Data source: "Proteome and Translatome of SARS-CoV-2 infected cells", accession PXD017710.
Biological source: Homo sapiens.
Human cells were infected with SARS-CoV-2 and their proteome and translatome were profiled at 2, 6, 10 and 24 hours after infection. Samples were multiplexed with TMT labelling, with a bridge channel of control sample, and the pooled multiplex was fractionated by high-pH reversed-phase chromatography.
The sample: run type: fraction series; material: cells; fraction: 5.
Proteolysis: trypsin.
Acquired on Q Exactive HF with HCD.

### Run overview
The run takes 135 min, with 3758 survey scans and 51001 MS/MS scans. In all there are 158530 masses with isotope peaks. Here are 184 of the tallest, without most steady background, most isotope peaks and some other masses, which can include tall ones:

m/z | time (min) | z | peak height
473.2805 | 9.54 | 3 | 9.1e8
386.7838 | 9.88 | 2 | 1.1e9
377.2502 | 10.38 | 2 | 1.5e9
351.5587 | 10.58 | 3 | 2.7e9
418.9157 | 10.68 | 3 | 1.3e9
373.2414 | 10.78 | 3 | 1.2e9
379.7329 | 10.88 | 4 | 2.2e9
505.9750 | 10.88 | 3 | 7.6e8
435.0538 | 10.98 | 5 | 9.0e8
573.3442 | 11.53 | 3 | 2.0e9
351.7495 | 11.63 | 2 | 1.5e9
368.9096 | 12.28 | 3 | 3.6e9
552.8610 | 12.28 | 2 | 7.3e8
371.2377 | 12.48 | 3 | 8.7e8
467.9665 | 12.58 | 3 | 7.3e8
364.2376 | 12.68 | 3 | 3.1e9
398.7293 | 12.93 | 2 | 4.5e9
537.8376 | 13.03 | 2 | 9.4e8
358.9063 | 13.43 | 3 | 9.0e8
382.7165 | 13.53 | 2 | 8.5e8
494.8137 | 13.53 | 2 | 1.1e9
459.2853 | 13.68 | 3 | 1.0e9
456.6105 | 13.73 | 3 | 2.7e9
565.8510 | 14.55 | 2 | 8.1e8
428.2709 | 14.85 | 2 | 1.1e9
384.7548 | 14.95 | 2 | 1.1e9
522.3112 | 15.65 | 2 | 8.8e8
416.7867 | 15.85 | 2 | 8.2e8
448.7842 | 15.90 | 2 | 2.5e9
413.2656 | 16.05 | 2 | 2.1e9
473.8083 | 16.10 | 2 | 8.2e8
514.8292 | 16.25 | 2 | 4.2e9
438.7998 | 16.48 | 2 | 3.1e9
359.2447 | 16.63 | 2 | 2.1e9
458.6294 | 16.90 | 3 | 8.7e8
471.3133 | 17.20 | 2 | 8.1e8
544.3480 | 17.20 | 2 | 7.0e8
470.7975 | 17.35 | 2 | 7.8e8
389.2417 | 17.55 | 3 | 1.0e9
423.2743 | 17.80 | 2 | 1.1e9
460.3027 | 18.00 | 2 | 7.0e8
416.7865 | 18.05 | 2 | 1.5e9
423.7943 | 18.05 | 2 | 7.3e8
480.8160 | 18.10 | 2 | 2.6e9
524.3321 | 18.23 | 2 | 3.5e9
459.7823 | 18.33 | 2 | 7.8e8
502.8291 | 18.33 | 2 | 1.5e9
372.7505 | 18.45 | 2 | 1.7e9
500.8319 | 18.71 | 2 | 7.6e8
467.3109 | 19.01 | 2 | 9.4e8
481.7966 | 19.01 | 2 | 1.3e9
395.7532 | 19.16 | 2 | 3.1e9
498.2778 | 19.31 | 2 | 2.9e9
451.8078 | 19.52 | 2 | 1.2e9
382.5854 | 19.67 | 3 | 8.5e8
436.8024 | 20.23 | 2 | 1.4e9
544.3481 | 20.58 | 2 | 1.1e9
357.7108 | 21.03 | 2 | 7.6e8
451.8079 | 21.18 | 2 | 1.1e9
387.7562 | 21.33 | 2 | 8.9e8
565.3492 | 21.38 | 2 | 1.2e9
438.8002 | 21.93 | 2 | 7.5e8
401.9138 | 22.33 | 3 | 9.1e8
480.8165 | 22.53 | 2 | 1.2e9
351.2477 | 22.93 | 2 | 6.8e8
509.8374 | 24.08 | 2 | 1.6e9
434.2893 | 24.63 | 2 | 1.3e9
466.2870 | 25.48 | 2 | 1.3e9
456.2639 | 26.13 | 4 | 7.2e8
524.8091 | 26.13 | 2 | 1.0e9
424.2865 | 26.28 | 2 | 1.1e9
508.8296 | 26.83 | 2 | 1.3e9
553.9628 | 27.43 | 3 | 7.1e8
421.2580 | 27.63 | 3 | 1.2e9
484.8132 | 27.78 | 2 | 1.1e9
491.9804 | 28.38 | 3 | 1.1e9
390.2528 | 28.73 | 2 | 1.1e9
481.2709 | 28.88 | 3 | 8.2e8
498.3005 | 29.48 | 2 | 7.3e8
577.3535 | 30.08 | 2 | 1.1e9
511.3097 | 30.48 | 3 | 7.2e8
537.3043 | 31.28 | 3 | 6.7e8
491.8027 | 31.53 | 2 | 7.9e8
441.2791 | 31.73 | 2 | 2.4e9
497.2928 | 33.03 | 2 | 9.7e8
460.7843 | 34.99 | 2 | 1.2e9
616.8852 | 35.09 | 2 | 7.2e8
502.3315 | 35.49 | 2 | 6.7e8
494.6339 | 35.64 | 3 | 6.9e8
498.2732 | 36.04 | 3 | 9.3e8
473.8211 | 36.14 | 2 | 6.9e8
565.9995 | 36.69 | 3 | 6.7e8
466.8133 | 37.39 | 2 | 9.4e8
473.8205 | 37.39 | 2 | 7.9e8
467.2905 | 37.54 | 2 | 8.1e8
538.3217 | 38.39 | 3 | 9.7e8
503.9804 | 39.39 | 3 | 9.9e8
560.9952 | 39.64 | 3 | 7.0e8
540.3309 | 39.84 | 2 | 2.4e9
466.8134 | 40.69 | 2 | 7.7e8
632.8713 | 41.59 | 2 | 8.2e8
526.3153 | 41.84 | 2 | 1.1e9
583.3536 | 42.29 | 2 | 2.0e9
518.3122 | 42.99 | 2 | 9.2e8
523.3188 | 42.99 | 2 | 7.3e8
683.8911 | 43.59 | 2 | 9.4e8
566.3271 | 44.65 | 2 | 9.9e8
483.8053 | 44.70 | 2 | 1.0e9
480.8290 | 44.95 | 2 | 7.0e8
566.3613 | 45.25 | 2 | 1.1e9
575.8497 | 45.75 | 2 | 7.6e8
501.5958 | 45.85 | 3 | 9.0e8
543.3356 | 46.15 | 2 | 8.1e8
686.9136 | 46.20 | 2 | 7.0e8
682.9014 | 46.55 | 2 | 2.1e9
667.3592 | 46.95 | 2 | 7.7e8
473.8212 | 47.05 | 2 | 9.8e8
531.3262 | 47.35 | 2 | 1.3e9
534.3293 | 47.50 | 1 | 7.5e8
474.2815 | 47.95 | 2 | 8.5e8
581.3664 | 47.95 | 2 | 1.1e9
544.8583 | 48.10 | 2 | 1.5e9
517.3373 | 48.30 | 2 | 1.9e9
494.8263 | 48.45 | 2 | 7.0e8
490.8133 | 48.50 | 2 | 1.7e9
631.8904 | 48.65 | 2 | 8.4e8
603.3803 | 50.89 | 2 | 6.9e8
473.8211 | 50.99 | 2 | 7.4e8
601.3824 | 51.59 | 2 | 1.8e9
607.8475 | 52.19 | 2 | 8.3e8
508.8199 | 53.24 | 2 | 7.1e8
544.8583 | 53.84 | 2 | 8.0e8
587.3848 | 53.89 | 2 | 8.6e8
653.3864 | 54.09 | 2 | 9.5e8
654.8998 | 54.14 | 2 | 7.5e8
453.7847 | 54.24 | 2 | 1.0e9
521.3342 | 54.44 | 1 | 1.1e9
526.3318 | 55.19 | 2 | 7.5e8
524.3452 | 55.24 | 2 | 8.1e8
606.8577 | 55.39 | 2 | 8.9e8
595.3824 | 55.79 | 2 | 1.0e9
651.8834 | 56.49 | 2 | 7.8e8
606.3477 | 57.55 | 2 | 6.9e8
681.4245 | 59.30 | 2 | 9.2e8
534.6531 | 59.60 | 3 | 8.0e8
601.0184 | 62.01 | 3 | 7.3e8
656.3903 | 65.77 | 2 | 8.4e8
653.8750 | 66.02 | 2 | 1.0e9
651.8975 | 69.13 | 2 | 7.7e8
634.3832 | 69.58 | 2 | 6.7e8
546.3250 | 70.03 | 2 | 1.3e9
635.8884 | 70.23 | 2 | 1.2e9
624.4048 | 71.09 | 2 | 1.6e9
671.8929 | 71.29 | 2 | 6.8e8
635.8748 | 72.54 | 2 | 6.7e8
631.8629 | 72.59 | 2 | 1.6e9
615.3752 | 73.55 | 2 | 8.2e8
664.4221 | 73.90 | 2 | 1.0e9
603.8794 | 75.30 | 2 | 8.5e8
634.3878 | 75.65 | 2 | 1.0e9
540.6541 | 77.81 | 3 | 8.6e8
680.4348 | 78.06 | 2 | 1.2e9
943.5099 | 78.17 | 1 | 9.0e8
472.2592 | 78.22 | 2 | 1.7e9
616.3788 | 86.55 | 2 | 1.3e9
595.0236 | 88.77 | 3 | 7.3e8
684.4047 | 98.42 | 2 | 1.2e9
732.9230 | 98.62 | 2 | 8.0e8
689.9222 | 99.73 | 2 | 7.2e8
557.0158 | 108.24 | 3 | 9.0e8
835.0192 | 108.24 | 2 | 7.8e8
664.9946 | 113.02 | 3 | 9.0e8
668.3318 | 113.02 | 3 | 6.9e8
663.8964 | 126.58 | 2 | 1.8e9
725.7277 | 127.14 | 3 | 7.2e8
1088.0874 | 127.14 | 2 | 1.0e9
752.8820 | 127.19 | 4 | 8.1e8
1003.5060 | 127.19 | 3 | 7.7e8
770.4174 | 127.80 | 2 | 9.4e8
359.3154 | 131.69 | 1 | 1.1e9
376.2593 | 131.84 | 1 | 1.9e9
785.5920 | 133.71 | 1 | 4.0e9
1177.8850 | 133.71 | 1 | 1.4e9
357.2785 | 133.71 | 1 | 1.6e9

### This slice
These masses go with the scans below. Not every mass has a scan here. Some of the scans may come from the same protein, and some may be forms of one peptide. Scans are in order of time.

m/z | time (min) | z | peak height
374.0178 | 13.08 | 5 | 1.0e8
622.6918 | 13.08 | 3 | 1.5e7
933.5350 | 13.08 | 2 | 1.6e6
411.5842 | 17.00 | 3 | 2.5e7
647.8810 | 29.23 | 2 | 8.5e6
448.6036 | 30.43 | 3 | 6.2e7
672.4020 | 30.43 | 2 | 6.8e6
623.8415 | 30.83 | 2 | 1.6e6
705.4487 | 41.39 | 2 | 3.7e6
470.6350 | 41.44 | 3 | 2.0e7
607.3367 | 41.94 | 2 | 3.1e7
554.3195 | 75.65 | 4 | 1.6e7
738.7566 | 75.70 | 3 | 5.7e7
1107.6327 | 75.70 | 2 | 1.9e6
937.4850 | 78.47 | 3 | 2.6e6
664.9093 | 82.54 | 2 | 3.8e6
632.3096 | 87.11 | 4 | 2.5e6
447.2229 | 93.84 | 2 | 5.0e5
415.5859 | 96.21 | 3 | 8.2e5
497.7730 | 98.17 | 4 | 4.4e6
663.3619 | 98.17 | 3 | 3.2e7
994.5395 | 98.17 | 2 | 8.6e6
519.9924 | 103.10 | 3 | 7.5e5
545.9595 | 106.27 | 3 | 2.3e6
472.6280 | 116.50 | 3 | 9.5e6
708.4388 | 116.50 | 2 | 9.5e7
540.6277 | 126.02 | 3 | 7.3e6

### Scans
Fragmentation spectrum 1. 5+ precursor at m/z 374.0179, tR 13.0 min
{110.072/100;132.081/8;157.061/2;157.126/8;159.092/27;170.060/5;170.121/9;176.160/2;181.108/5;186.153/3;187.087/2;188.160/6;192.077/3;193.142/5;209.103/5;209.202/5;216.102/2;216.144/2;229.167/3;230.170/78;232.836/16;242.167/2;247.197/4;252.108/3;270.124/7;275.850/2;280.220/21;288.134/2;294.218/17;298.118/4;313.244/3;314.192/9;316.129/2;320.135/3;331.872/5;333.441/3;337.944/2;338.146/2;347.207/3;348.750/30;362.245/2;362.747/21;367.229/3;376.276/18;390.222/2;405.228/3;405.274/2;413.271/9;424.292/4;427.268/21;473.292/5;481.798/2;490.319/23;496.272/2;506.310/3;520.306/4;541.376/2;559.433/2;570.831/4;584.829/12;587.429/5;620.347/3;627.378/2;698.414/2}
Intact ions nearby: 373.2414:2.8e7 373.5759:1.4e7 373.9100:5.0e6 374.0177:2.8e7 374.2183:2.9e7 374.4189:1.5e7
Peak assignments: y(1) 376.276, y(2) 490.319, y(3) 627.378, y(3)++ 314.192, y(4) 698.414, b(1) 587.429, b(1)++ 294.218, b(2)++ 362.747, b(2)+++ 242.167, b(3)++ 427.268, b(4)++ 520.306, b(4)+++ 347.207, b(5)++ 584.829, b(5)+++ 390.222, b(6)++ 620.347, y(2)-NH3 473.292, y(5)-H2O++ 405.228, a(1) 559.433, int. AH-CO 181.108, int. AH 209.103, int. HN 252.108, int. EW-CO 288.134, int. EW-H2O 298.118, int. EW 316.129, int. EAH-H2O 320.135, int. EAH 338.146, imm. H 110.072, imm. W 159.092, cleaved tag 230.170
Best hit: [+229.1629]-K[+229.1629]HEWEAHNK[+229.1629] (very strong)
Protein: Spectrin beta chain, non-erythrocytic 1 (SPTBN1, Q01082)

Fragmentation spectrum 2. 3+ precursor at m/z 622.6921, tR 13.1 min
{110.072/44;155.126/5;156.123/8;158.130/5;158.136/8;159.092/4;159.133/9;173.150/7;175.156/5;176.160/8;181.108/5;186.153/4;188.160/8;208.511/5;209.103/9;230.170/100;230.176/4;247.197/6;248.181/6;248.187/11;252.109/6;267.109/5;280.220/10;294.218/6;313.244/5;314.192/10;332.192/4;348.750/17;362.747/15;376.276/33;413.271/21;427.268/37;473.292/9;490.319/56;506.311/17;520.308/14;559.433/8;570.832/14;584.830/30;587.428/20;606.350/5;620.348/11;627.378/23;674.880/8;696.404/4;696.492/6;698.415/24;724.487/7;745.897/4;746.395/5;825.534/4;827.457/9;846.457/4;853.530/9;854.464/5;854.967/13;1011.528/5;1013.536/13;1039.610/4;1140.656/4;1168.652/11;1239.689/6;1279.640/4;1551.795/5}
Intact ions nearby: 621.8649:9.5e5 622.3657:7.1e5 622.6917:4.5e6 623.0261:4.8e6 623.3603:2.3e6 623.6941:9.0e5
The same neutral mass as scan 1, in a different charge state and at about the same time. The peaks in common include scan 1's b(4)++, b(5)++, b(6)++, y(1), y(2), y(3), y(3)++ and y(4).
Peak assignments: y(1) 376.276, y(2) 490.319, y(3) 627.378, y(3)++ 314.192, y(4) 698.415, y(5) 827.457, y(6) 1013.536, y(8) 1279.640, b(1) 587.428, b(1)++ 294.218, b(2) 724.487, b(2)++ 362.747, b(3) 853.530, b(3)++ 427.268, b(4) 1039.610, b(4)++ 520.308, b(5) 1168.652, b(5)++ 584.830, b(6) 1239.689, b(6)++ 620.348, b(8)++ 745.897, y(2)-NH3 473.292, a(1) 559.433, a(2) 696.492, a(3) 825.534, a(5) 1140.656, int. AH-CO 181.108, int. AH 209.103, int. HN 252.109, int. HE 267.109, imm. H 110.072, imm. W 159.092, cleaved tag 230.170, b(8)++ iso1 746.395
Best hit: [+229.1629]-K[+229.1629]HEWEAHNK[+229.1629] (very strong)
Protein: Spectrin beta chain, non-erythrocytic 1 (SPTBN1, Q01082)

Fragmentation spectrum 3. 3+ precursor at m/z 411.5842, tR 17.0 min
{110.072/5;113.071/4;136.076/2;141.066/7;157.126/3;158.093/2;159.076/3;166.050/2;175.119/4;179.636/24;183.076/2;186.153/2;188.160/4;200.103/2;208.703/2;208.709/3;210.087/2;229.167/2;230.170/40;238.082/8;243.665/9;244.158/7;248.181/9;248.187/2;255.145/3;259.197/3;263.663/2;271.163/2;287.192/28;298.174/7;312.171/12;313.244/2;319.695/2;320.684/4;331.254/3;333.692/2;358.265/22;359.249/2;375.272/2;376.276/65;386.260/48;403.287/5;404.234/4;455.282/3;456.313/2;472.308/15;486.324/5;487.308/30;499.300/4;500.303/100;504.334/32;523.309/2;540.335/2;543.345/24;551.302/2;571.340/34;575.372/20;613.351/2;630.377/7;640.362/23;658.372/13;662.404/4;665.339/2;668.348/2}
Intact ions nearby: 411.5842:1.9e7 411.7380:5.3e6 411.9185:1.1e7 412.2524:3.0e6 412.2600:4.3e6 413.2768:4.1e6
Peak assignments: y(1) 376.276, y(2) 504.334, y(3) 575.372, y(4) 662.404, b(1) 287.192, b(2) 386.260, b(3) 500.303, b(4) 571.340, b(5) 658.372, y(1)-NH3 359.249, y(2)-H2O 486.324, y(2)-NH3 487.308, y(2)-NH3++ 244.158, b(5)-H2O 640.362, a(1) 259.197, a(2) 358.265, a(3) 472.308, a(4) 543.345, a(5) 630.377, int. AS-H2O 141.066, int. AS 159.076, int. AQ 200.103, cleaved tag 230.170
Best hit: [+229.1629]-GVNASAQK[+229.1629] (very strong)
Protein: Spectrin beta chain, non-erythrocytic 1 (SPTBN1, Q01082)

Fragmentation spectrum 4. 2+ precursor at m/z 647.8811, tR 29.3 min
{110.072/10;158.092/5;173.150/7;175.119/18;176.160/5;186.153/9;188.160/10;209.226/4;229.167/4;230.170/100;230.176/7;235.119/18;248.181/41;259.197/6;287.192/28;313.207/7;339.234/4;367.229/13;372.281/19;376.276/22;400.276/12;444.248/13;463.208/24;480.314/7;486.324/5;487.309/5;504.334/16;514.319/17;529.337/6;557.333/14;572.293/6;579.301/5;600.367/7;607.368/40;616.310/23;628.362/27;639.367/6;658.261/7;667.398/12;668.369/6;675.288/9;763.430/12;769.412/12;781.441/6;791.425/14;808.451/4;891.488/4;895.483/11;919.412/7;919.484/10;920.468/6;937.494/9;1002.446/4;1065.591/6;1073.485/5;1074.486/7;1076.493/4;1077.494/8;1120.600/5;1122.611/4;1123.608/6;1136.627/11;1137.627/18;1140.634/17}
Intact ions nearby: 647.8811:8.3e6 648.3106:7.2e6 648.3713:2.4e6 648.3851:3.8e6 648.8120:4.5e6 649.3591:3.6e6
Peak assignments: y(1) 376.276, y(2) 504.334, y(3) 667.398, y(4) 781.441, y(5) 895.483, b(1) 287.192, b(2) 400.276, b(3) 514.319, b(4) 628.362, b(5) 791.425, b(6) 919.484, y(2)-NH3 487.309, y(4)-H2O 763.430, a(1) 259.197, a(2) 372.281, a(3) 486.324, a(4) 600.367, a(6) 891.488, precursor-NH3++ 639.367, cleaved tag 230.170
Best hit: [+229.1629]-GINNYQK[+229.1629] (very strong)
Protein: E3 ubiquitin-protein ligase RNF113A (RNF113A, O15541)

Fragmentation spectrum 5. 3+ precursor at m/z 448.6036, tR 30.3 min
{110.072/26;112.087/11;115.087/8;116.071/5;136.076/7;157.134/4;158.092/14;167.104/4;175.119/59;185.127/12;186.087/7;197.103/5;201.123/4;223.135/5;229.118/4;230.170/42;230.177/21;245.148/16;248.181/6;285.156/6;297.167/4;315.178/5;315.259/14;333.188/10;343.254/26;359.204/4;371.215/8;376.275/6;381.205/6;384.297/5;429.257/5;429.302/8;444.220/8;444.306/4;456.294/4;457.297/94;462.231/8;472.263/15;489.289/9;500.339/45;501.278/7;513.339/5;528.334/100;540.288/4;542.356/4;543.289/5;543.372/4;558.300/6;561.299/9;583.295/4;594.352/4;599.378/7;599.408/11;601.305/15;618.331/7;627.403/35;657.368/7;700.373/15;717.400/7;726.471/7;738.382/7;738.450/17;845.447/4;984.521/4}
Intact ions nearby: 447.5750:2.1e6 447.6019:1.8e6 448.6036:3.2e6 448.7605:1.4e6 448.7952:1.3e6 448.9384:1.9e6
Peak assignments: y(1) 175.119, y(4) 489.289, y(4)++ 245.148, y(5) 618.331, y(6) 717.400, y(6)++ 359.204, y(9)++ 501.278, b(1) 343.254, b(2) 457.297, b(3) 528.334, b(4) 627.403, b(5) 726.471, y(1)-NH3 158.092, y(3)-NH3 371.215, y(4)-NH3 472.263, y(5)-NH3 601.305, y(6)-NH3 700.373, y(9)-NH3 984.521, a(1) 315.259, a(2) 429.302, a(3) 500.339, a(4) 599.408, int. NA 186.087, int. VE-CO 201.123, int. VE 229.118, int. NAV 285.156, int. TGR-H2O 297.167, int. TGR 315.178, int. ETGR 444.220, imm. R-NH3 112.087, cleaved tag 230.170
Best hit: [+229.1629]-INAVVETGRR (very strong)
Protein: Spectrin beta chain, non-erythrocytic 1 (SPTBN1, Q01082)

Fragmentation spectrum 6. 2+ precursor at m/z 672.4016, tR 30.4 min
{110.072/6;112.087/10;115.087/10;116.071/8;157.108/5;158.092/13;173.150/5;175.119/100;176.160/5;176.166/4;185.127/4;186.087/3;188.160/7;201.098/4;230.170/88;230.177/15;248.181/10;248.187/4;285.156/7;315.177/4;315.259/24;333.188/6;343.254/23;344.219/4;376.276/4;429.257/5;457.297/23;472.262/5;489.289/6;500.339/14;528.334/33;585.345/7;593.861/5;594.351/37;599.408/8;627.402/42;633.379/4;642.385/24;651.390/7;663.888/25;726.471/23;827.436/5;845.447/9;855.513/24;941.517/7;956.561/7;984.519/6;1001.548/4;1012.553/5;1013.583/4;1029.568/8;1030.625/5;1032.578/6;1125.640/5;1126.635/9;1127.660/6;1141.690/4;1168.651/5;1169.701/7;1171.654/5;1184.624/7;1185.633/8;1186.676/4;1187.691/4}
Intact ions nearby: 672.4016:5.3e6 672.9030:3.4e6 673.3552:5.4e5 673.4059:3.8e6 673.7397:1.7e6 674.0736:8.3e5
Same neutral mass as scan 5, in a different charge state and at about the same time. The peaks in common include that scan's b(1), b(2), b(3), b(4), b(5), y(1) and y(4).
Peak assignments: y(1) 175.119, y(4) 489.289, y(9) 1001.548, b(1) 343.254, b(2) 457.297, b(3) 528.334, b(4) 627.402, b(5) 726.471, b(6) 855.513, b(7) 956.561, b(8) 1013.583, b(9)++ 585.345, y(1)-H2O 157.108, y(1)-NH3 158.092, y(4)-NH3 472.262, y(9)-NH3 984.519, a(1) 315.259, a(3) 500.339, a(4) 599.408, precursor-NH3++ 663.888, int. NA 186.087, int. NAV 285.156, int. TGR 315.177, imm. R-NH3 112.087, cleaved tag 230.170
Best hit: [+229.1629]-INAVVETGRR (very strong)
Protein: Spectrin beta chain, non-erythrocytic 1 (SPTBN1, Q01082)

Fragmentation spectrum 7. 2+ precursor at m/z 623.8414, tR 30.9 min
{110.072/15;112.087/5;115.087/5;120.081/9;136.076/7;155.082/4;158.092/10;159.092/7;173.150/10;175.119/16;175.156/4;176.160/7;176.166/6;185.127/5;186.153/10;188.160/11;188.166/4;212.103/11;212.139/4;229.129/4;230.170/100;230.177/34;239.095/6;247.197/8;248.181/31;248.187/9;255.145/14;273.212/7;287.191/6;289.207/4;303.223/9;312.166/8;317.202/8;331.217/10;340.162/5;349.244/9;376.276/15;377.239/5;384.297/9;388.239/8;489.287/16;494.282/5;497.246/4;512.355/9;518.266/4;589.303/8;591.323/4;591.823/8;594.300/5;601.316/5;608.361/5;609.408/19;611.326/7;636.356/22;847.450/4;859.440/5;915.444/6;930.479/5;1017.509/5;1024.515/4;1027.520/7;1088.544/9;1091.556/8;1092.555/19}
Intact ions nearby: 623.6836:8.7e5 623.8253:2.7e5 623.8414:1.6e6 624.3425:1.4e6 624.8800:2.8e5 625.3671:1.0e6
Peak assignments: y(1) 175.119, y(6) 611.326, y(8) 859.440, y(9) 930.479, b(1) 317.202, b(2) 388.239, b(3) 489.287, b(4) 636.356, b(6) 847.450, y(1)-NH3 158.092, y(2)-NH3 255.145, y(3)-NH3 312.166, y(5)-NH3 497.246, y(6)-NH3 594.300, a(1) 289.207, a(4) 608.361, int. PNAG 340.162, imm. R-NH3 112.087, imm. F 120.081, cleaved tag 230.170
Best hit: [+229.1629]-SATFPNAGPR (very strong)
Protein: Ras-specific guanine nucleotide-releasing factor RalGPS2 (RALGPS2, Q86X27)

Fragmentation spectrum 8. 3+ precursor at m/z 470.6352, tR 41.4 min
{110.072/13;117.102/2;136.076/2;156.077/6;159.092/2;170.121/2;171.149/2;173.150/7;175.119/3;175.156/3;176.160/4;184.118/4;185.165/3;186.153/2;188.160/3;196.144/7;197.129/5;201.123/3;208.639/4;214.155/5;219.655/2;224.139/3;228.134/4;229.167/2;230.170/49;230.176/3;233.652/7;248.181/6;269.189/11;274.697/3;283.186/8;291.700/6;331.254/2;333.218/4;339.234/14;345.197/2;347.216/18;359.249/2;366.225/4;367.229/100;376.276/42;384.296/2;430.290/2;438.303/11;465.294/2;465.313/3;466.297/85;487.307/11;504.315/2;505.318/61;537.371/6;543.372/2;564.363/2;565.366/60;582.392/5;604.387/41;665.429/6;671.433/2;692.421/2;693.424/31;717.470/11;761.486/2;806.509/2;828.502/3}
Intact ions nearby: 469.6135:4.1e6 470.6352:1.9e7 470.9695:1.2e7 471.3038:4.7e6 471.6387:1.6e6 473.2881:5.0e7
Peak assignments: y(1) 376.276, y(2) 505.318, y(3) 604.387, y(4) 717.470, b(1) 367.229, b(1)++ 184.118, b(2) 466.297, b(2)++ 233.652, b(3) 565.366, b(3)++ 283.186, b(4) 693.424, b(4)++ 347.216, b(5) 806.509, y(1)-NH3 359.249, y(2)-H2O 487.307, y(5)-NH3 828.502, a(1) 339.234, a(2) 438.303, a(3) 537.371, a(4) 665.429, int. VQ 228.134, imm. H 110.072, cleaved tag 230.170
Best hit: [+229.1629]-HVVQIVEK[+229.1629] (very strong)
Protein: SR-related and CTD-associated factor 4 (SCAF4, O95104)

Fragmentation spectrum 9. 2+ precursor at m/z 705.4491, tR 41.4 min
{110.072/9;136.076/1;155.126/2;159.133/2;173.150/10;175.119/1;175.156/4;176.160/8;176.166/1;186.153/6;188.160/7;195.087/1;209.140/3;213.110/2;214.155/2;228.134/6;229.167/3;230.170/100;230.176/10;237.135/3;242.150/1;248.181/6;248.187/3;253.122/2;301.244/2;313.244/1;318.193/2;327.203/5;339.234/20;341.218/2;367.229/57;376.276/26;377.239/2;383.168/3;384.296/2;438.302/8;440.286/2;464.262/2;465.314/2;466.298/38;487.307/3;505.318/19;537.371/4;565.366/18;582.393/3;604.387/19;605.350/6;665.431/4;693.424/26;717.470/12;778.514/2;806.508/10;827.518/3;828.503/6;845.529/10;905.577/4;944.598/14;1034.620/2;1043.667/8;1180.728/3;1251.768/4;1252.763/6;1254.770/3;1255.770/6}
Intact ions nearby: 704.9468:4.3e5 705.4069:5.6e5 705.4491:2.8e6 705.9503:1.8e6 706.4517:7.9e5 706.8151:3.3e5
Same neutral mass as scan 8, in a different charge state and at about the same time. The peaks in common include scan 8's b(2), b(3), b(4), b(5), y(1), y(2), y(3) and y(4).
Peak assignments: y(1) 376.276, y(2) 505.318, y(3) 604.387, y(4) 717.470, y(5) 845.529, y(6) 944.598, y(7) 1043.667, b(1) 367.229, b(2) 466.298, b(3) 565.366, b(4) 693.424, b(5) 806.508, b(6) 905.577, b(7) 1034.620, y(2)-H2O 487.307, y(5)-H2O 827.518, y(5)-NH3 828.503, a(1) 339.234, a(2) 438.302, a(3) 537.371, a(4) 665.431, a(5) 778.514, int. QI-CO 214.155, int. VQ 228.134, int. QI 242.150, int. VVQ 327.203, int. VQI 341.218, int. VVQI 440.286, imm. H 110.072, cleaved tag 230.170
Best hit: [+229.1629]-HVVQIVEK[+229.1629] (very strong)
Protein: SR-related and CTD-associated factor 4 (SCAF4, O95104)

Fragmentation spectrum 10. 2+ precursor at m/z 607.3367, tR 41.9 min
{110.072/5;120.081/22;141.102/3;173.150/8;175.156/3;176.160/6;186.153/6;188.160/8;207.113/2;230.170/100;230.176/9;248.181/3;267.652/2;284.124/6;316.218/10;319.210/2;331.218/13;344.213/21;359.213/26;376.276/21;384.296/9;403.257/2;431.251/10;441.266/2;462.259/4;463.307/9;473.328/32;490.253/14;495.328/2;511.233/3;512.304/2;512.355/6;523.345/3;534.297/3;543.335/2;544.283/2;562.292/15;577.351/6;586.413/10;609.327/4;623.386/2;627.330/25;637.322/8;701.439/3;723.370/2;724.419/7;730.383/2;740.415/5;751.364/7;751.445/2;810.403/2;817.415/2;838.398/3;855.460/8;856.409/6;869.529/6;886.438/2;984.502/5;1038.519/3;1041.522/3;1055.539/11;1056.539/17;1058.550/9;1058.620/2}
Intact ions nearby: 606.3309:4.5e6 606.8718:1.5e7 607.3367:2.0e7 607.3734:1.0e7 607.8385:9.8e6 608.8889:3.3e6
Peak assignments: nothing assigned
Best hit: unassigned
Several fragments fit a peptide of similar m/z: [+229.1629]-NPADLPK[+229.1629] (2+), giving y(1) 376.276, b(2) 441.266, y(2) 473.328, b(3) 512.304, y(3) 586.413, b(4) 627.330, y(4) 701.439, b(5) 740.415, y(6) 869.529

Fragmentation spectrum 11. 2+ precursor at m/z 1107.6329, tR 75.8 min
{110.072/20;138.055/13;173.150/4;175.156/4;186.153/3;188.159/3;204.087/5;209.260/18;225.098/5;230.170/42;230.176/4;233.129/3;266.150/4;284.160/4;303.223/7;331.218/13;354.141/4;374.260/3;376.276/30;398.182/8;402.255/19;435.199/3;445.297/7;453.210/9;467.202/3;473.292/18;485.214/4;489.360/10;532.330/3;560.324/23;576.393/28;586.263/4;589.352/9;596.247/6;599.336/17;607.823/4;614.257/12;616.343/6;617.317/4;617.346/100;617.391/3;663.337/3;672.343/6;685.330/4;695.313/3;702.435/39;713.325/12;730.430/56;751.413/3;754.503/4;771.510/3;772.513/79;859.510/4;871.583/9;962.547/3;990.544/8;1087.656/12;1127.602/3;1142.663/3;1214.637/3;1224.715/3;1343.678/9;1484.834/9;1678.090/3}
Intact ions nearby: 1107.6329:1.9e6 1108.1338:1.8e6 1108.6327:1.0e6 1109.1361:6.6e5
Peak assignments: y(1) 376.276, y(2) 489.360, y(3) 576.393, y(5) 772.513, y(6) 871.583, y(8) 1087.656, y(9) 1224.715, y(11) 1484.834, b(1) 331.218, b(2) 402.255, b(3) 473.292, b(4) 560.324, b(5) 617.346, b(6) 730.430, b(8) 990.544, b(9) 1127.602, b(10) 1214.637, b(10)++ 607.823, b(11) 1343.678, b(11)++ 672.343, y(5)-H2O 754.503, b(5)-H2O 599.336, b(11)-H2O++ 663.337, a(1) 303.223, a(2) 374.260, a(3) 445.297, a(4) 532.330, a(5) 589.352, a(6) 702.435, a(8) 962.547, int. HS 225.098, int. PVS-H2O 266.150, int. PVS 284.160, int. HSE 354.141, int. PYH 398.182, int. HSEV 453.210, int. PYHS 485.214, int. PYHSE 614.257, int. PYHSEV 713.325, imm. H 110.072, cleaved tag 230.170
Best hit: [+229.1629]-TAASGIPYHSEVPVSLK[+229.1629] (very strong)
Protein: Spectrin beta chain, non-erythrocytic 1 (SPTBN1, Q01082)

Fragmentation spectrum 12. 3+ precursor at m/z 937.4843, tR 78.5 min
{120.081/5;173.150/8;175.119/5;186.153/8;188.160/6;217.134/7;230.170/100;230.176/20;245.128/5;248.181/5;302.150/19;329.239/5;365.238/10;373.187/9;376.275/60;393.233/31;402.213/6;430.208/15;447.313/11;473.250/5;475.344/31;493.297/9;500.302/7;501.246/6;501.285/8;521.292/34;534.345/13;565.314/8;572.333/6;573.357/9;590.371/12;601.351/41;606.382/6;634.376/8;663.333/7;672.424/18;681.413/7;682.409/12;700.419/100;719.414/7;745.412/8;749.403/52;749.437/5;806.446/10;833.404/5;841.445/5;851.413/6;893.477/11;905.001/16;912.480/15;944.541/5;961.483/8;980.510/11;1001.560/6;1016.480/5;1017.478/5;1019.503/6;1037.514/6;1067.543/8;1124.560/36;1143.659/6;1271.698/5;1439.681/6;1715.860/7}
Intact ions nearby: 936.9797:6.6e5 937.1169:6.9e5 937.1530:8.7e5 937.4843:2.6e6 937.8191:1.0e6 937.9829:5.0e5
Peak assignments: y(1) 376.275, y(2) 475.344, y(3) 590.371, y(4) 719.414, y(5) 806.446, y(6) 893.477, y(7) 980.510, y(8) 1067.543, y(14) 1439.681, b(1) 329.239, b(3) 500.302, b(4) 601.351, b(5) 700.419, b(7) 944.541, b(8) 1001.560, b(12) 1271.698, b(5)-H2O 682.409, a(4) 573.357, a(5) 672.424, int. PFG 302.150, int. PFGA 373.187, int. PFGAG 430.208, int. PFGAGA 501.246, imm. F 120.081, cleaved tag 230.170
Best hit: [+229.1629]-VGNTVPFGAGAAVGGGGGSSSSSEDVK[+229.1629] as its M+1 isotope (very strong)
Protein: Insulin receptor substrate 1 (IRS1, P35568)

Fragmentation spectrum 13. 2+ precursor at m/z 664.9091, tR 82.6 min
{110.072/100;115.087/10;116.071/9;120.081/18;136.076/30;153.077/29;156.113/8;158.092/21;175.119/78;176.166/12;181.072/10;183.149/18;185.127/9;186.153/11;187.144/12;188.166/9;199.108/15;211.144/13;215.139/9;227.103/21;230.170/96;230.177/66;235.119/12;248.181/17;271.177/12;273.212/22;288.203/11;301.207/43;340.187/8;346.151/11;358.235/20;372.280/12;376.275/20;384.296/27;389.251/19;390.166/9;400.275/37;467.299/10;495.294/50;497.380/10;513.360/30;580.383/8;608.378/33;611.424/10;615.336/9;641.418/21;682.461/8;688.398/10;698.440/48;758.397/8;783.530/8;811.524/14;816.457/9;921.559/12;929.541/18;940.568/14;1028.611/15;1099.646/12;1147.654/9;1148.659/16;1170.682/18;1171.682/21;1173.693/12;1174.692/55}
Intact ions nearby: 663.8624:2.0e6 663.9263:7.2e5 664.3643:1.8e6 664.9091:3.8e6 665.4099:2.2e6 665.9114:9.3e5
Peak assignments: y(1) 175.119, y(2) 288.203, y(3) 389.251, y(6) 688.398, y(7) 816.457, y(8) 929.541, y(9) 1028.611, b(1) 301.207, b(2) 400.275, b(3) 513.360, b(4) 641.418, b(5) 698.440, b(6) 811.524, b(7) 940.568, y(1)-NH3 158.092, y(2)-NH3 271.177, a(1) 273.212, a(2) 372.280, a(6) 783.530, cleaved tag 230.170
Best hit: [+229.1629]-AVIQGLETLR (very strong)
Protein: Kinesin light chain 2 (KLC2, Q9H0B6)

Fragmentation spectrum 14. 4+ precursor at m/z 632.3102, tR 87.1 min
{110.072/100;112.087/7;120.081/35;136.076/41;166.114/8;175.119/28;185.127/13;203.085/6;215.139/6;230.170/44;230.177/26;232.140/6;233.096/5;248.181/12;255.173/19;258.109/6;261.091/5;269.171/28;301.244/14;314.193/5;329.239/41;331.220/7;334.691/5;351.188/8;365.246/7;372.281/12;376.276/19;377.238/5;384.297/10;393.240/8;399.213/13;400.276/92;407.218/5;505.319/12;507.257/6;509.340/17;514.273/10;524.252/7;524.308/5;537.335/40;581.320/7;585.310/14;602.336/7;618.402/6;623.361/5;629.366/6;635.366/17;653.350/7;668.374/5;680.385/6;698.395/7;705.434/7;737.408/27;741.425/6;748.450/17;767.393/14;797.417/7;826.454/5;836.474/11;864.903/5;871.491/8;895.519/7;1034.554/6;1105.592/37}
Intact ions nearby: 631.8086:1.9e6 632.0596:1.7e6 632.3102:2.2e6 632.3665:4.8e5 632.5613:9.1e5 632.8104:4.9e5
Peak assignments: y(1) 175.119, y(2) 331.220, y(2)++ 166.114, y(5) 602.336, b(1) 329.239, b(2) 400.276, b(3) 537.335, b(3)++ 269.171, b(4) 668.374, b(4)++ 334.691, b(5) 797.417, b(5)++ 399.213, b(7)++ 524.252, y(2)-NH3 314.193, y(4)-NH3 514.273, y(5)-NH3 585.310, y(6)-NH3 698.395, y(7)-NH3 826.454, a(1) 301.244, a(2) 372.281, a(3) 509.340, int. LA 185.127, int. ME-CO 233.096, int. QE 258.109, int. ME 261.091, imm. H 110.072, imm. R-NH3 112.087, imm. F 120.081, imm. Y 136.076, cleaved tag 230.170
Best hit: [+229.1629]-VAHMEFCYQELCQLAAERR (very strong)
Protein: Spectrin beta chain, non-erythrocytic 1 (SPTBN1, Q01082)

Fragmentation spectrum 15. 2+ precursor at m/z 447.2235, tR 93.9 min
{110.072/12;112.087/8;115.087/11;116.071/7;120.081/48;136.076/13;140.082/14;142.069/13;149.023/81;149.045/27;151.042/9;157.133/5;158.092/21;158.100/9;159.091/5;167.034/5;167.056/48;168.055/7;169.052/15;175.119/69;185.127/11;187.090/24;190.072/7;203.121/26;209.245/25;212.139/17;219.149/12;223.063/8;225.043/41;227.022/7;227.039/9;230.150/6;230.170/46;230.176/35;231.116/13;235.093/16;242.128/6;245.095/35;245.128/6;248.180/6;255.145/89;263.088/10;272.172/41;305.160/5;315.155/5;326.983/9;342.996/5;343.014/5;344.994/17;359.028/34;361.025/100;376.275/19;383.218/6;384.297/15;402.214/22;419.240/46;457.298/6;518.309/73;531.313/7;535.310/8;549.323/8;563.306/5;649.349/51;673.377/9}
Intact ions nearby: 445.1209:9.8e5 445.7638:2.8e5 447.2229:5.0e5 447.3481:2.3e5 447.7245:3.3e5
Peak assignments: y(1) 175.119, y(2) 272.172, y(3) 419.240, y(4) 518.309, y(5) 649.349, b(2) 245.095, y(1)-NH3 158.092, y(2)-NH3 255.145, y(3)-NH3 402.214, imm. R-NH3 112.087, imm. F 120.081
Best hit: [+42.0106]-AMMVFPR (very strong)
Protein: Kinesin light chain 2 (KLC2, Q9H0B6)

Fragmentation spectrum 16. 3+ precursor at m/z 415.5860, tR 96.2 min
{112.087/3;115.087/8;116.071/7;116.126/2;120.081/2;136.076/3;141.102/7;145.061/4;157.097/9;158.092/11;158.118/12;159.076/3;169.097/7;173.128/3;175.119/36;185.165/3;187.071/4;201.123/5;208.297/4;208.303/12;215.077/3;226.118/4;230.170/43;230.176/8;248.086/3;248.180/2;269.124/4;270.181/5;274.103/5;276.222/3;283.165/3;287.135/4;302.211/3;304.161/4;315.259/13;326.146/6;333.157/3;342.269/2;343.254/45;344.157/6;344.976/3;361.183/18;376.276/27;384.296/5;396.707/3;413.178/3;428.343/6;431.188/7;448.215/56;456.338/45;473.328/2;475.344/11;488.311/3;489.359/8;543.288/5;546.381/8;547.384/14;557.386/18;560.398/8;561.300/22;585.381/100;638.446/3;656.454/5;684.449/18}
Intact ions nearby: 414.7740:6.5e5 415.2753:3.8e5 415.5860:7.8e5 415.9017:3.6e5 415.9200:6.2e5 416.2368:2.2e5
Peak assignments: y(1) 175.119, y(2) 304.161, y(3) 361.183, y(4) 448.215, y(5) 561.300, b(1) 343.254, b(2) 456.338, b(3) 585.381, b(4) 684.449, y(1)-NH3 158.092, y(2)-NH3 287.135, y(3)-NH3 344.157, y(4)-NH3 431.188, y(5)-H2O 543.288, a(1) 315.259, a(2) 428.343, a(3) 557.386, a(4) 656.454, int. SG 145.061, int. GE-CO 159.076, int. LS-CO 173.128, int. GE 187.071, int. LS 201.123, int. SGE 274.103, imm. R-NH3 112.087, cleaved tag 230.170
Best hit: [+229.1629]-LLEVLSGER (weak); alternatively [+229.1629]-LLEVISGER (weak)
I/L variants: identical fragment masses.
Protein: Spectrin beta chain, non-erythrocytic 1 (SPTBN1, Q01082) (or a close relative)

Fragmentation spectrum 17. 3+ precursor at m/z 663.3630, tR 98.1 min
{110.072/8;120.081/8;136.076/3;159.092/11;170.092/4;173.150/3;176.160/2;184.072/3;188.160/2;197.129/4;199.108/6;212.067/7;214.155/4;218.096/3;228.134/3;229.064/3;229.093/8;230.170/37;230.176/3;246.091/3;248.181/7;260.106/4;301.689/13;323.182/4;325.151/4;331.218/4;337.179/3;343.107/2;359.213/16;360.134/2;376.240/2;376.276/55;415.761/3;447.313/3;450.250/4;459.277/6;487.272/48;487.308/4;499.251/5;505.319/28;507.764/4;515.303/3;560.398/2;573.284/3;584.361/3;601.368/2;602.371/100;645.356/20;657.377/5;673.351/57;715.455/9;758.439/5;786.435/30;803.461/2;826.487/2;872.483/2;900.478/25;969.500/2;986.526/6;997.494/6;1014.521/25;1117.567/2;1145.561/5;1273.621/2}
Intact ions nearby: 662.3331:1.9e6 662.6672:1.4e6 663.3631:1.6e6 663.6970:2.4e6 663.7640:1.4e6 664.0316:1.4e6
Peak assignments: y(1) 376.276, y(2) 505.319, y(3) 602.371, y(3)++ 301.689, y(4) 715.455, b(1) 359.213, b(2) 487.272, b(3) 673.351, b(4) 786.435, b(5) 900.478, b(6) 1014.521, b(7) 1145.561, b(8) 1273.621, y(2)-H2O 487.308, y(3)-H2O 584.361, y(5)-NH3 826.487, b(6)-NH3 997.494, a(1) 331.218, a(2) 459.277, a(3) 645.356, a(4) 758.439, a(5) 872.483, a(6) 986.526, a(7) 1117.567, int. NM-CO 218.096, int. LN 228.134, int. NN 229.093, int. NM 246.091, int. MQ 260.106, int. NNM 360.134, imm. W 159.092, cleaved tag 230.170
Best hit: [+229.1629]-EQWLNNMQIPEK[+229.1629] (very strong)
Protein: Spectrin beta chain, non-erythrocytic 1 (SPTBN1, Q01082)

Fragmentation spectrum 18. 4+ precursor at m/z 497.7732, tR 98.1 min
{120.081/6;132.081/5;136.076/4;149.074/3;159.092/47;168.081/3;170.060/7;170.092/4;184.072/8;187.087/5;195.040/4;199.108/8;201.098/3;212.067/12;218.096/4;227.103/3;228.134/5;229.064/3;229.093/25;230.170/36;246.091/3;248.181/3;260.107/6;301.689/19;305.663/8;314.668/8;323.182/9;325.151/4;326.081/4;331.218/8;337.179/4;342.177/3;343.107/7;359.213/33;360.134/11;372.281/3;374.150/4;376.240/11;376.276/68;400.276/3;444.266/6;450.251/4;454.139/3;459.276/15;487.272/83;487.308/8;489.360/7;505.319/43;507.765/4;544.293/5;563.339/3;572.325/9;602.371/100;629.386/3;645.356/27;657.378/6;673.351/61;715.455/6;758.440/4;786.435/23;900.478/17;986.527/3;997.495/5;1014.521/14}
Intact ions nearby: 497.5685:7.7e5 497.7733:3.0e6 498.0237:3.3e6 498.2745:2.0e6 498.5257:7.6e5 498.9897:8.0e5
The same neutral mass as scan 17, at another charge and at about the same time. Shared peaks include that scan's b(4), b(5), b(6), y(1), y(2), y(3), y(3)++ and y(4).
Peak assignments: y(1) 376.276, y(2) 505.319, y(3) 602.371, y(3)++ 301.689, y(4) 715.455, b(1) 359.213, b(2) 487.272, b(3) 673.351, b(4) 786.435, b(5) 900.478, b(6) 1014.521, y(2)-H2O 487.308, b(6)-NH3 997.495, a(1) 331.218, a(2) 459.276, a(3) 645.356, a(4) 758.440, a(6) 986.527, int. PE-CO 199.108, int. NN-CO 201.098, int. NM-CO 218.096, int. PE 227.103, int. LN 228.134, int. NN 229.093, int. NM 246.091, int. MQ 260.107, int. LNN 342.177, int. NNM 360.134, int. NMQ 374.150, imm. W 159.092, cleaved tag 230.170
Best hit: [+229.1629]-EQWLNNMQIPEK[+229.1629] (very strong)
Protein: Spectrin beta chain, non-erythrocytic 1 (SPTBN1, Q01082)

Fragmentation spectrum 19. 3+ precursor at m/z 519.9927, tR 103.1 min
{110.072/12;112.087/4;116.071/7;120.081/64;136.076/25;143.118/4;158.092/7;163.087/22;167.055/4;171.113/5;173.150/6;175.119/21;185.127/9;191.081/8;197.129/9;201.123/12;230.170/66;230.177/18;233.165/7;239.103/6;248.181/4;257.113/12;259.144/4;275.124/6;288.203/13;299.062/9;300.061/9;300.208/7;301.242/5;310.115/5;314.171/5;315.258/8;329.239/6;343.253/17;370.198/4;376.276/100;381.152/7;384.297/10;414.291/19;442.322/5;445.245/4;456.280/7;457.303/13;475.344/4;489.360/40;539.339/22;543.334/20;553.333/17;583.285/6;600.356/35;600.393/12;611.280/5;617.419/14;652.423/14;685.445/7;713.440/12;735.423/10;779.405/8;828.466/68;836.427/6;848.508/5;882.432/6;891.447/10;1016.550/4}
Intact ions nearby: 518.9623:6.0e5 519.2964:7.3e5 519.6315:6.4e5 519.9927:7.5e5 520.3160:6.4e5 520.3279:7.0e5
Peak assignments: y(1) 376.276, y(2) 489.360, y(3) 617.419, b(1) 343.253, b(2) 414.291, b(3) 543.334, b(4) 600.356, b(5) 713.440, b(6) 828.466, y(3)-NH3 600.393, a(1) 315.258, a(5) 685.445, cleaved tag 230.170
Best hit: [+229.1629]-LAEGLDIQLK[+229.1629] (very strong)
Protein: Lysine-specific histone demethylase 2 (KDM1B, Q8NB78)

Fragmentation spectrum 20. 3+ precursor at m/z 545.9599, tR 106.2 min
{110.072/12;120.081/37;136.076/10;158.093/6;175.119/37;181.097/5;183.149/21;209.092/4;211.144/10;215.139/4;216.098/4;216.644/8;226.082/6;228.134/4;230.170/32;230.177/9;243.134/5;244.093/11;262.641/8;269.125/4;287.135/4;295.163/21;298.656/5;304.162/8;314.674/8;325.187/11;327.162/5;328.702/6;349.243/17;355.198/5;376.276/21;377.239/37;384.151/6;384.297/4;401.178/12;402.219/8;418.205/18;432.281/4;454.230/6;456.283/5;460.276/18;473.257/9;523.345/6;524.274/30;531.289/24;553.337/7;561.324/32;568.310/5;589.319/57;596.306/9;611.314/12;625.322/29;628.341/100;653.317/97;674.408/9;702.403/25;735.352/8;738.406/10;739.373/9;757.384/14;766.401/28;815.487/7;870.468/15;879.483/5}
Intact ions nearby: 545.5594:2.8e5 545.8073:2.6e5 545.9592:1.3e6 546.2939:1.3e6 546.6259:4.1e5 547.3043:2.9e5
Peak assignments: y(1) 175.119, y(2) 304.162, y(3) 418.205, y(4) 531.289, y(5) 628.341, y(5)++ 314.674, y(6) 757.384, y(7) 870.468, b(1) 377.239, b(2) 524.274, b(3) 653.317, b(4) 766.401, b(5) 879.483, y(1)-NH3 158.093, y(2)-NH3 287.135, y(3)-NH3 401.178, y(5)-NH3 611.314, y(6)-H2O 739.373, b(2)-CH4SO 460.276, b(3)-CH4SO 589.319, b(4)-CH4SO 702.403, b(5)-CH4SO 815.487, a(1) 349.243, a(3) 625.322, a(4) 738.406, int. PL-CO 183.149, int. PL 211.144, int. EL-CO 215.139, int. NE-CO 216.098, int. NE-H2O 226.082, int. LN 228.134, int. EL 243.134, int. NE 244.093, int. PLN 325.187, int. EPLN 454.230, imm. F 120.081, cleaved tag 230.170
Best hit: [+229.1629]-FM[+15.9949]ELLEPLNER (very strong)
Protein: Spectrin beta chain, non-erythrocytic 1 (SPTBN1, Q01082)

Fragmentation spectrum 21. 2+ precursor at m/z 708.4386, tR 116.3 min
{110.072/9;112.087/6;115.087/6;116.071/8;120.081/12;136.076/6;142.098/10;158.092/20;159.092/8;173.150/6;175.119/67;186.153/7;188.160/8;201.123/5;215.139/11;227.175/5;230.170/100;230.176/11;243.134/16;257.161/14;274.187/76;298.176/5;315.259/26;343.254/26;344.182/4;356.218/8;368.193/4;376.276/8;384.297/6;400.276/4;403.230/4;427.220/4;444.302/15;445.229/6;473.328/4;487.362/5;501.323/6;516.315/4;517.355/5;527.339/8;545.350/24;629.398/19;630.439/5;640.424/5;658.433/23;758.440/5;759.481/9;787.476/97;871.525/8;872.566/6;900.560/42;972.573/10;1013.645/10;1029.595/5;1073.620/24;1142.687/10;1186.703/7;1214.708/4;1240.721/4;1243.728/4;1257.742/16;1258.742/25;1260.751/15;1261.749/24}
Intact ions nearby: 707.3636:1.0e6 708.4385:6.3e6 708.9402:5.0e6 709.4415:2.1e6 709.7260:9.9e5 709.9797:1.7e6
Peak assignments: y(1) 175.119, y(2) 274.187, y(3) 403.230, y(4) 516.315, y(5) 629.398, y(6) 758.440, y(7) 871.525, y(8) 972.573, y(9) 1073.620, b(1) 343.254, b(2) 444.302, b(3) 545.350, b(4) 658.433, b(5) 787.476, b(6) 900.560, b(7) 1013.645, b(8) 1142.687, y(1)-NH3 158.092, y(2)-NH3 257.161, b(3)-H2O 527.339, b(4)-H2O 640.424, a(1) 315.259, a(3) 517.355, a(4) 630.439, a(5) 759.481, a(6) 872.566, int. TL 215.139, int. LL 227.175, int. LE 243.134, int. TLE 344.182, int. LEL 356.218, int. TTLE 445.229, imm. R-NH3 112.087, cleaved tag 230.170
Best hit: [+229.1629]-LTTLELLEVR (very strong)
Protein: Spectrin beta chain, non-erythrocytic 1 (SPTBN1, Q01082)

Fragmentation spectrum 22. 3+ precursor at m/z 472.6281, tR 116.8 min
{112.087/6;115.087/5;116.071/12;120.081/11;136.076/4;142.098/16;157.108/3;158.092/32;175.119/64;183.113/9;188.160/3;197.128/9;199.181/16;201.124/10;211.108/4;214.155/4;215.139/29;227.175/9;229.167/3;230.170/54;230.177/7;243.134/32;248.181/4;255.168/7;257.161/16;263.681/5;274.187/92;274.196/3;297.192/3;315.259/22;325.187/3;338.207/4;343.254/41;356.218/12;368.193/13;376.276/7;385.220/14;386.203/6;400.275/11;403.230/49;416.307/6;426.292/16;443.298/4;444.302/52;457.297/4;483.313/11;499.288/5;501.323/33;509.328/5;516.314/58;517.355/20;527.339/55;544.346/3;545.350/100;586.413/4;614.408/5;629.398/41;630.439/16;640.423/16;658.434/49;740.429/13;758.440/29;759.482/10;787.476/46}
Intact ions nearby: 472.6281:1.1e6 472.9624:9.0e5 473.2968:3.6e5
The same neutral mass as scan 21, in a different charge state and at about the same time. Shared peaks include that scan's b(4), b(5), y(1), y(2), y(3), y(4), y(5) and y(6).
Peak assignments: y(1) 175.119, y(2) 274.187, y(3) 403.230, y(4) 516.314, y(5) 629.398, y(6) 758.440, b(1) 343.254, b(2) 444.302, b(3) 545.350, b(4) 658.434, b(5) 787.476, y(1)-H2O 157.108, y(1)-NH3 158.092, y(2)-NH3 257.161, y(3)-H2O 385.220, y(3)-NH3 386.203, y(4)-NH3 499.288, y(6)-H2O 740.429, b(2)-H2O 426.292, b(3)-H2O 527.339, b(4)-H2O 640.423, a(1) 315.259, a(2) 416.307, a(3) 517.355, a(4) 630.439, a(5) 759.482, int. TL-H2O 197.128, int. LL-CO 199.181, int. TL 215.139, int. LL 227.175, int. LE 243.134, int. LEL-H2O 338.207, int. LEL 356.218, imm. R-NH3 112.087, cleaved tag 230.170
Best hit: [+229.1629]-LTTLELLEVR (very strong)
Protein: Spectrin beta chain, non-erythrocytic 1 (SPTBN1, Q01082)

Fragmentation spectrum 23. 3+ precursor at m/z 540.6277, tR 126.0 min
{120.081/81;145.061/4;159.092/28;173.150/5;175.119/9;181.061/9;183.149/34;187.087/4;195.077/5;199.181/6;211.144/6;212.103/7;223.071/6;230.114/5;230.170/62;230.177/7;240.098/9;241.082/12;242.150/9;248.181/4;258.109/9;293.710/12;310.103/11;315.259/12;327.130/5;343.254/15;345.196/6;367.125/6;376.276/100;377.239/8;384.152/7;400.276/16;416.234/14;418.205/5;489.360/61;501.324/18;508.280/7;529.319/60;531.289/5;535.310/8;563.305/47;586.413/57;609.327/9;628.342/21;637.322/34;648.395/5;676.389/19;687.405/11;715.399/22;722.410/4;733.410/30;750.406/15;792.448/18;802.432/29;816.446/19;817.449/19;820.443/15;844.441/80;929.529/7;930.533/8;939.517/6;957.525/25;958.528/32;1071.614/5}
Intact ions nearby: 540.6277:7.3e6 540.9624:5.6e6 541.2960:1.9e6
Relative to scan 20, this peptide measures about 16.00 Da lighter. Recurring here: that scan's b(1), y(1), y(3), y(4) and y(5). Shifted by that mass: scan 20's b(2) to 508.280, b(3) to 637.322, b(4) to 750.406.
Peak assignments: y(1) 175.119, y(3) 418.205, y(4) 531.289, y(5) 628.342, b(1) 377.239, b(2) 508.280, b(3) 637.322, b(4) 750.406, a(3) 609.327, a(4) 722.410, imm. F 120.081, cleaved tag 230.170
Best hit: [+229.1629]-FMELLEPLNER (very strong)
Protein: Spectrin beta chain, non-erythrocytic 1 (SPTBN1, Q01082)

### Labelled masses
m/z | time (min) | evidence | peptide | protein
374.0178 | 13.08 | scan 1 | [+229.1629]-K[+229.1629]HEWEAHNK[+229.1629] | SPTBN1
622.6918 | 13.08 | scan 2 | [+229.1629]-K[+229.1629]HEWEAHNK[+229.1629] | SPTBN1
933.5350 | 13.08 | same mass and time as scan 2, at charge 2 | [+229.1629]-K[+229.1629]HEWEAHNK[+229.1629] | SPTBN1
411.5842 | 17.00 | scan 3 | [+229.1629]-GVNASAQK[+229.1629] | SPTBN1
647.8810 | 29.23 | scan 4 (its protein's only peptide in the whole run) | [+229.1629]-GINNYQK[+229.1629] | RNF113A (rests on one peptide)
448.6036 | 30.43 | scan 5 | [+229.1629]-INAVVETGRR | SPTBN1
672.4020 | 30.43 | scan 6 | [+229.1629]-INAVVETGRR | SPTBN1
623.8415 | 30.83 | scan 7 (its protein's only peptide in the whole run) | [+229.1629]-SATFPNAGPR | RALGPS2 (rests on one peptide)
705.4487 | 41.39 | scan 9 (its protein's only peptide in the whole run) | [+229.1629]-HVVQIVEK[+229.1629] | SCAF4 (rests on one peptide)
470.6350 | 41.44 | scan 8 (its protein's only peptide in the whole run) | [+229.1629]-HVVQIVEK[+229.1629] | SCAF4 (rests on one peptide)
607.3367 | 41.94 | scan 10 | unlabelled | -
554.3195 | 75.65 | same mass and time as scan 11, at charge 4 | [+229.1629]-TAASGIPYHSEVPVSLK[+229.1629] | SPTBN1
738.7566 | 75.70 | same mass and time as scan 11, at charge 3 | [+229.1629]-TAASGIPYHSEVPVSLK[+229.1629] | SPTBN1
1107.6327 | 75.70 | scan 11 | [+229.1629]-TAASGIPYHSEVPVSLK[+229.1629] | SPTBN1
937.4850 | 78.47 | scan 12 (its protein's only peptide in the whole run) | [+229.1629]-VGNTVPFGAGAAVGGGGGSSSSSEDVK[+229.1629] as its M+1 isotope | IRS1 (rests on one peptide)
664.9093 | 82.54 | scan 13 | [+229.1629]-AVIQGLETLR | KLC2
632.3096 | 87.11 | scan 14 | [+229.1629]-VAHMEFCYQELCQLAAERR | SPTBN1
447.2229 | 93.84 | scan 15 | [+42.0106]-AMMVFPR | KLC2
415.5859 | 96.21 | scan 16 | [+229.1629]-LLEVLSGER (I or L uncertain) | SPTBN1 (or a close relative)
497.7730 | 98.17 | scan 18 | [+229.1629]-EQWLNNMQIPEK[+229.1629] | SPTBN1
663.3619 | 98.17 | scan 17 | [+229.1629]-EQWLNNMQIPEK[+229.1629] | SPTBN1
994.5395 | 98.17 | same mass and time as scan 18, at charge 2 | [+229.1629]-EQWLNNMQIPEK[+229.1629] | SPTBN1
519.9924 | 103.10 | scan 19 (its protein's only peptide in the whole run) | [+229.1629]-LAEGLDIQLK[+229.1629] | KDM1B (rests on one peptide)
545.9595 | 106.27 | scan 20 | [+229.1629]-FM[+15.9949]ELLEPLNER | SPTBN1
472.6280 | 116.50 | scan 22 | [+229.1629]-LTTLELLEVR | SPTBN1
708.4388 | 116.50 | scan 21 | [+229.1629]-LTTLELLEVR | SPTBN1
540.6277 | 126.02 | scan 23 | [+229.1629]-FMELLEPLNER | SPTBN1

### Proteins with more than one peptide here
- Scans 1, 2, 3, 5, 6, 11, 14, 16, 17, 18, 20, 21, 22 and 23: 9 peptides of Spectrin beta chain, non-erythrocytic 1 (SPTBN1, Q01082). These scans cover residues 91-99, 586-593, 613-631, 869-880, 1225-1234, 1467-1477, 2079-2088, 2207-2215 and 2242-2258 of its 2364 residues. 1 of the peptides could also come from a close relative.
- Scans 13 and 15: 2 peptides of Kinesin light chain 2 (KLC2, Q9H0B6). These scans cover residues 2-8 and 23-32 of its 622 residues.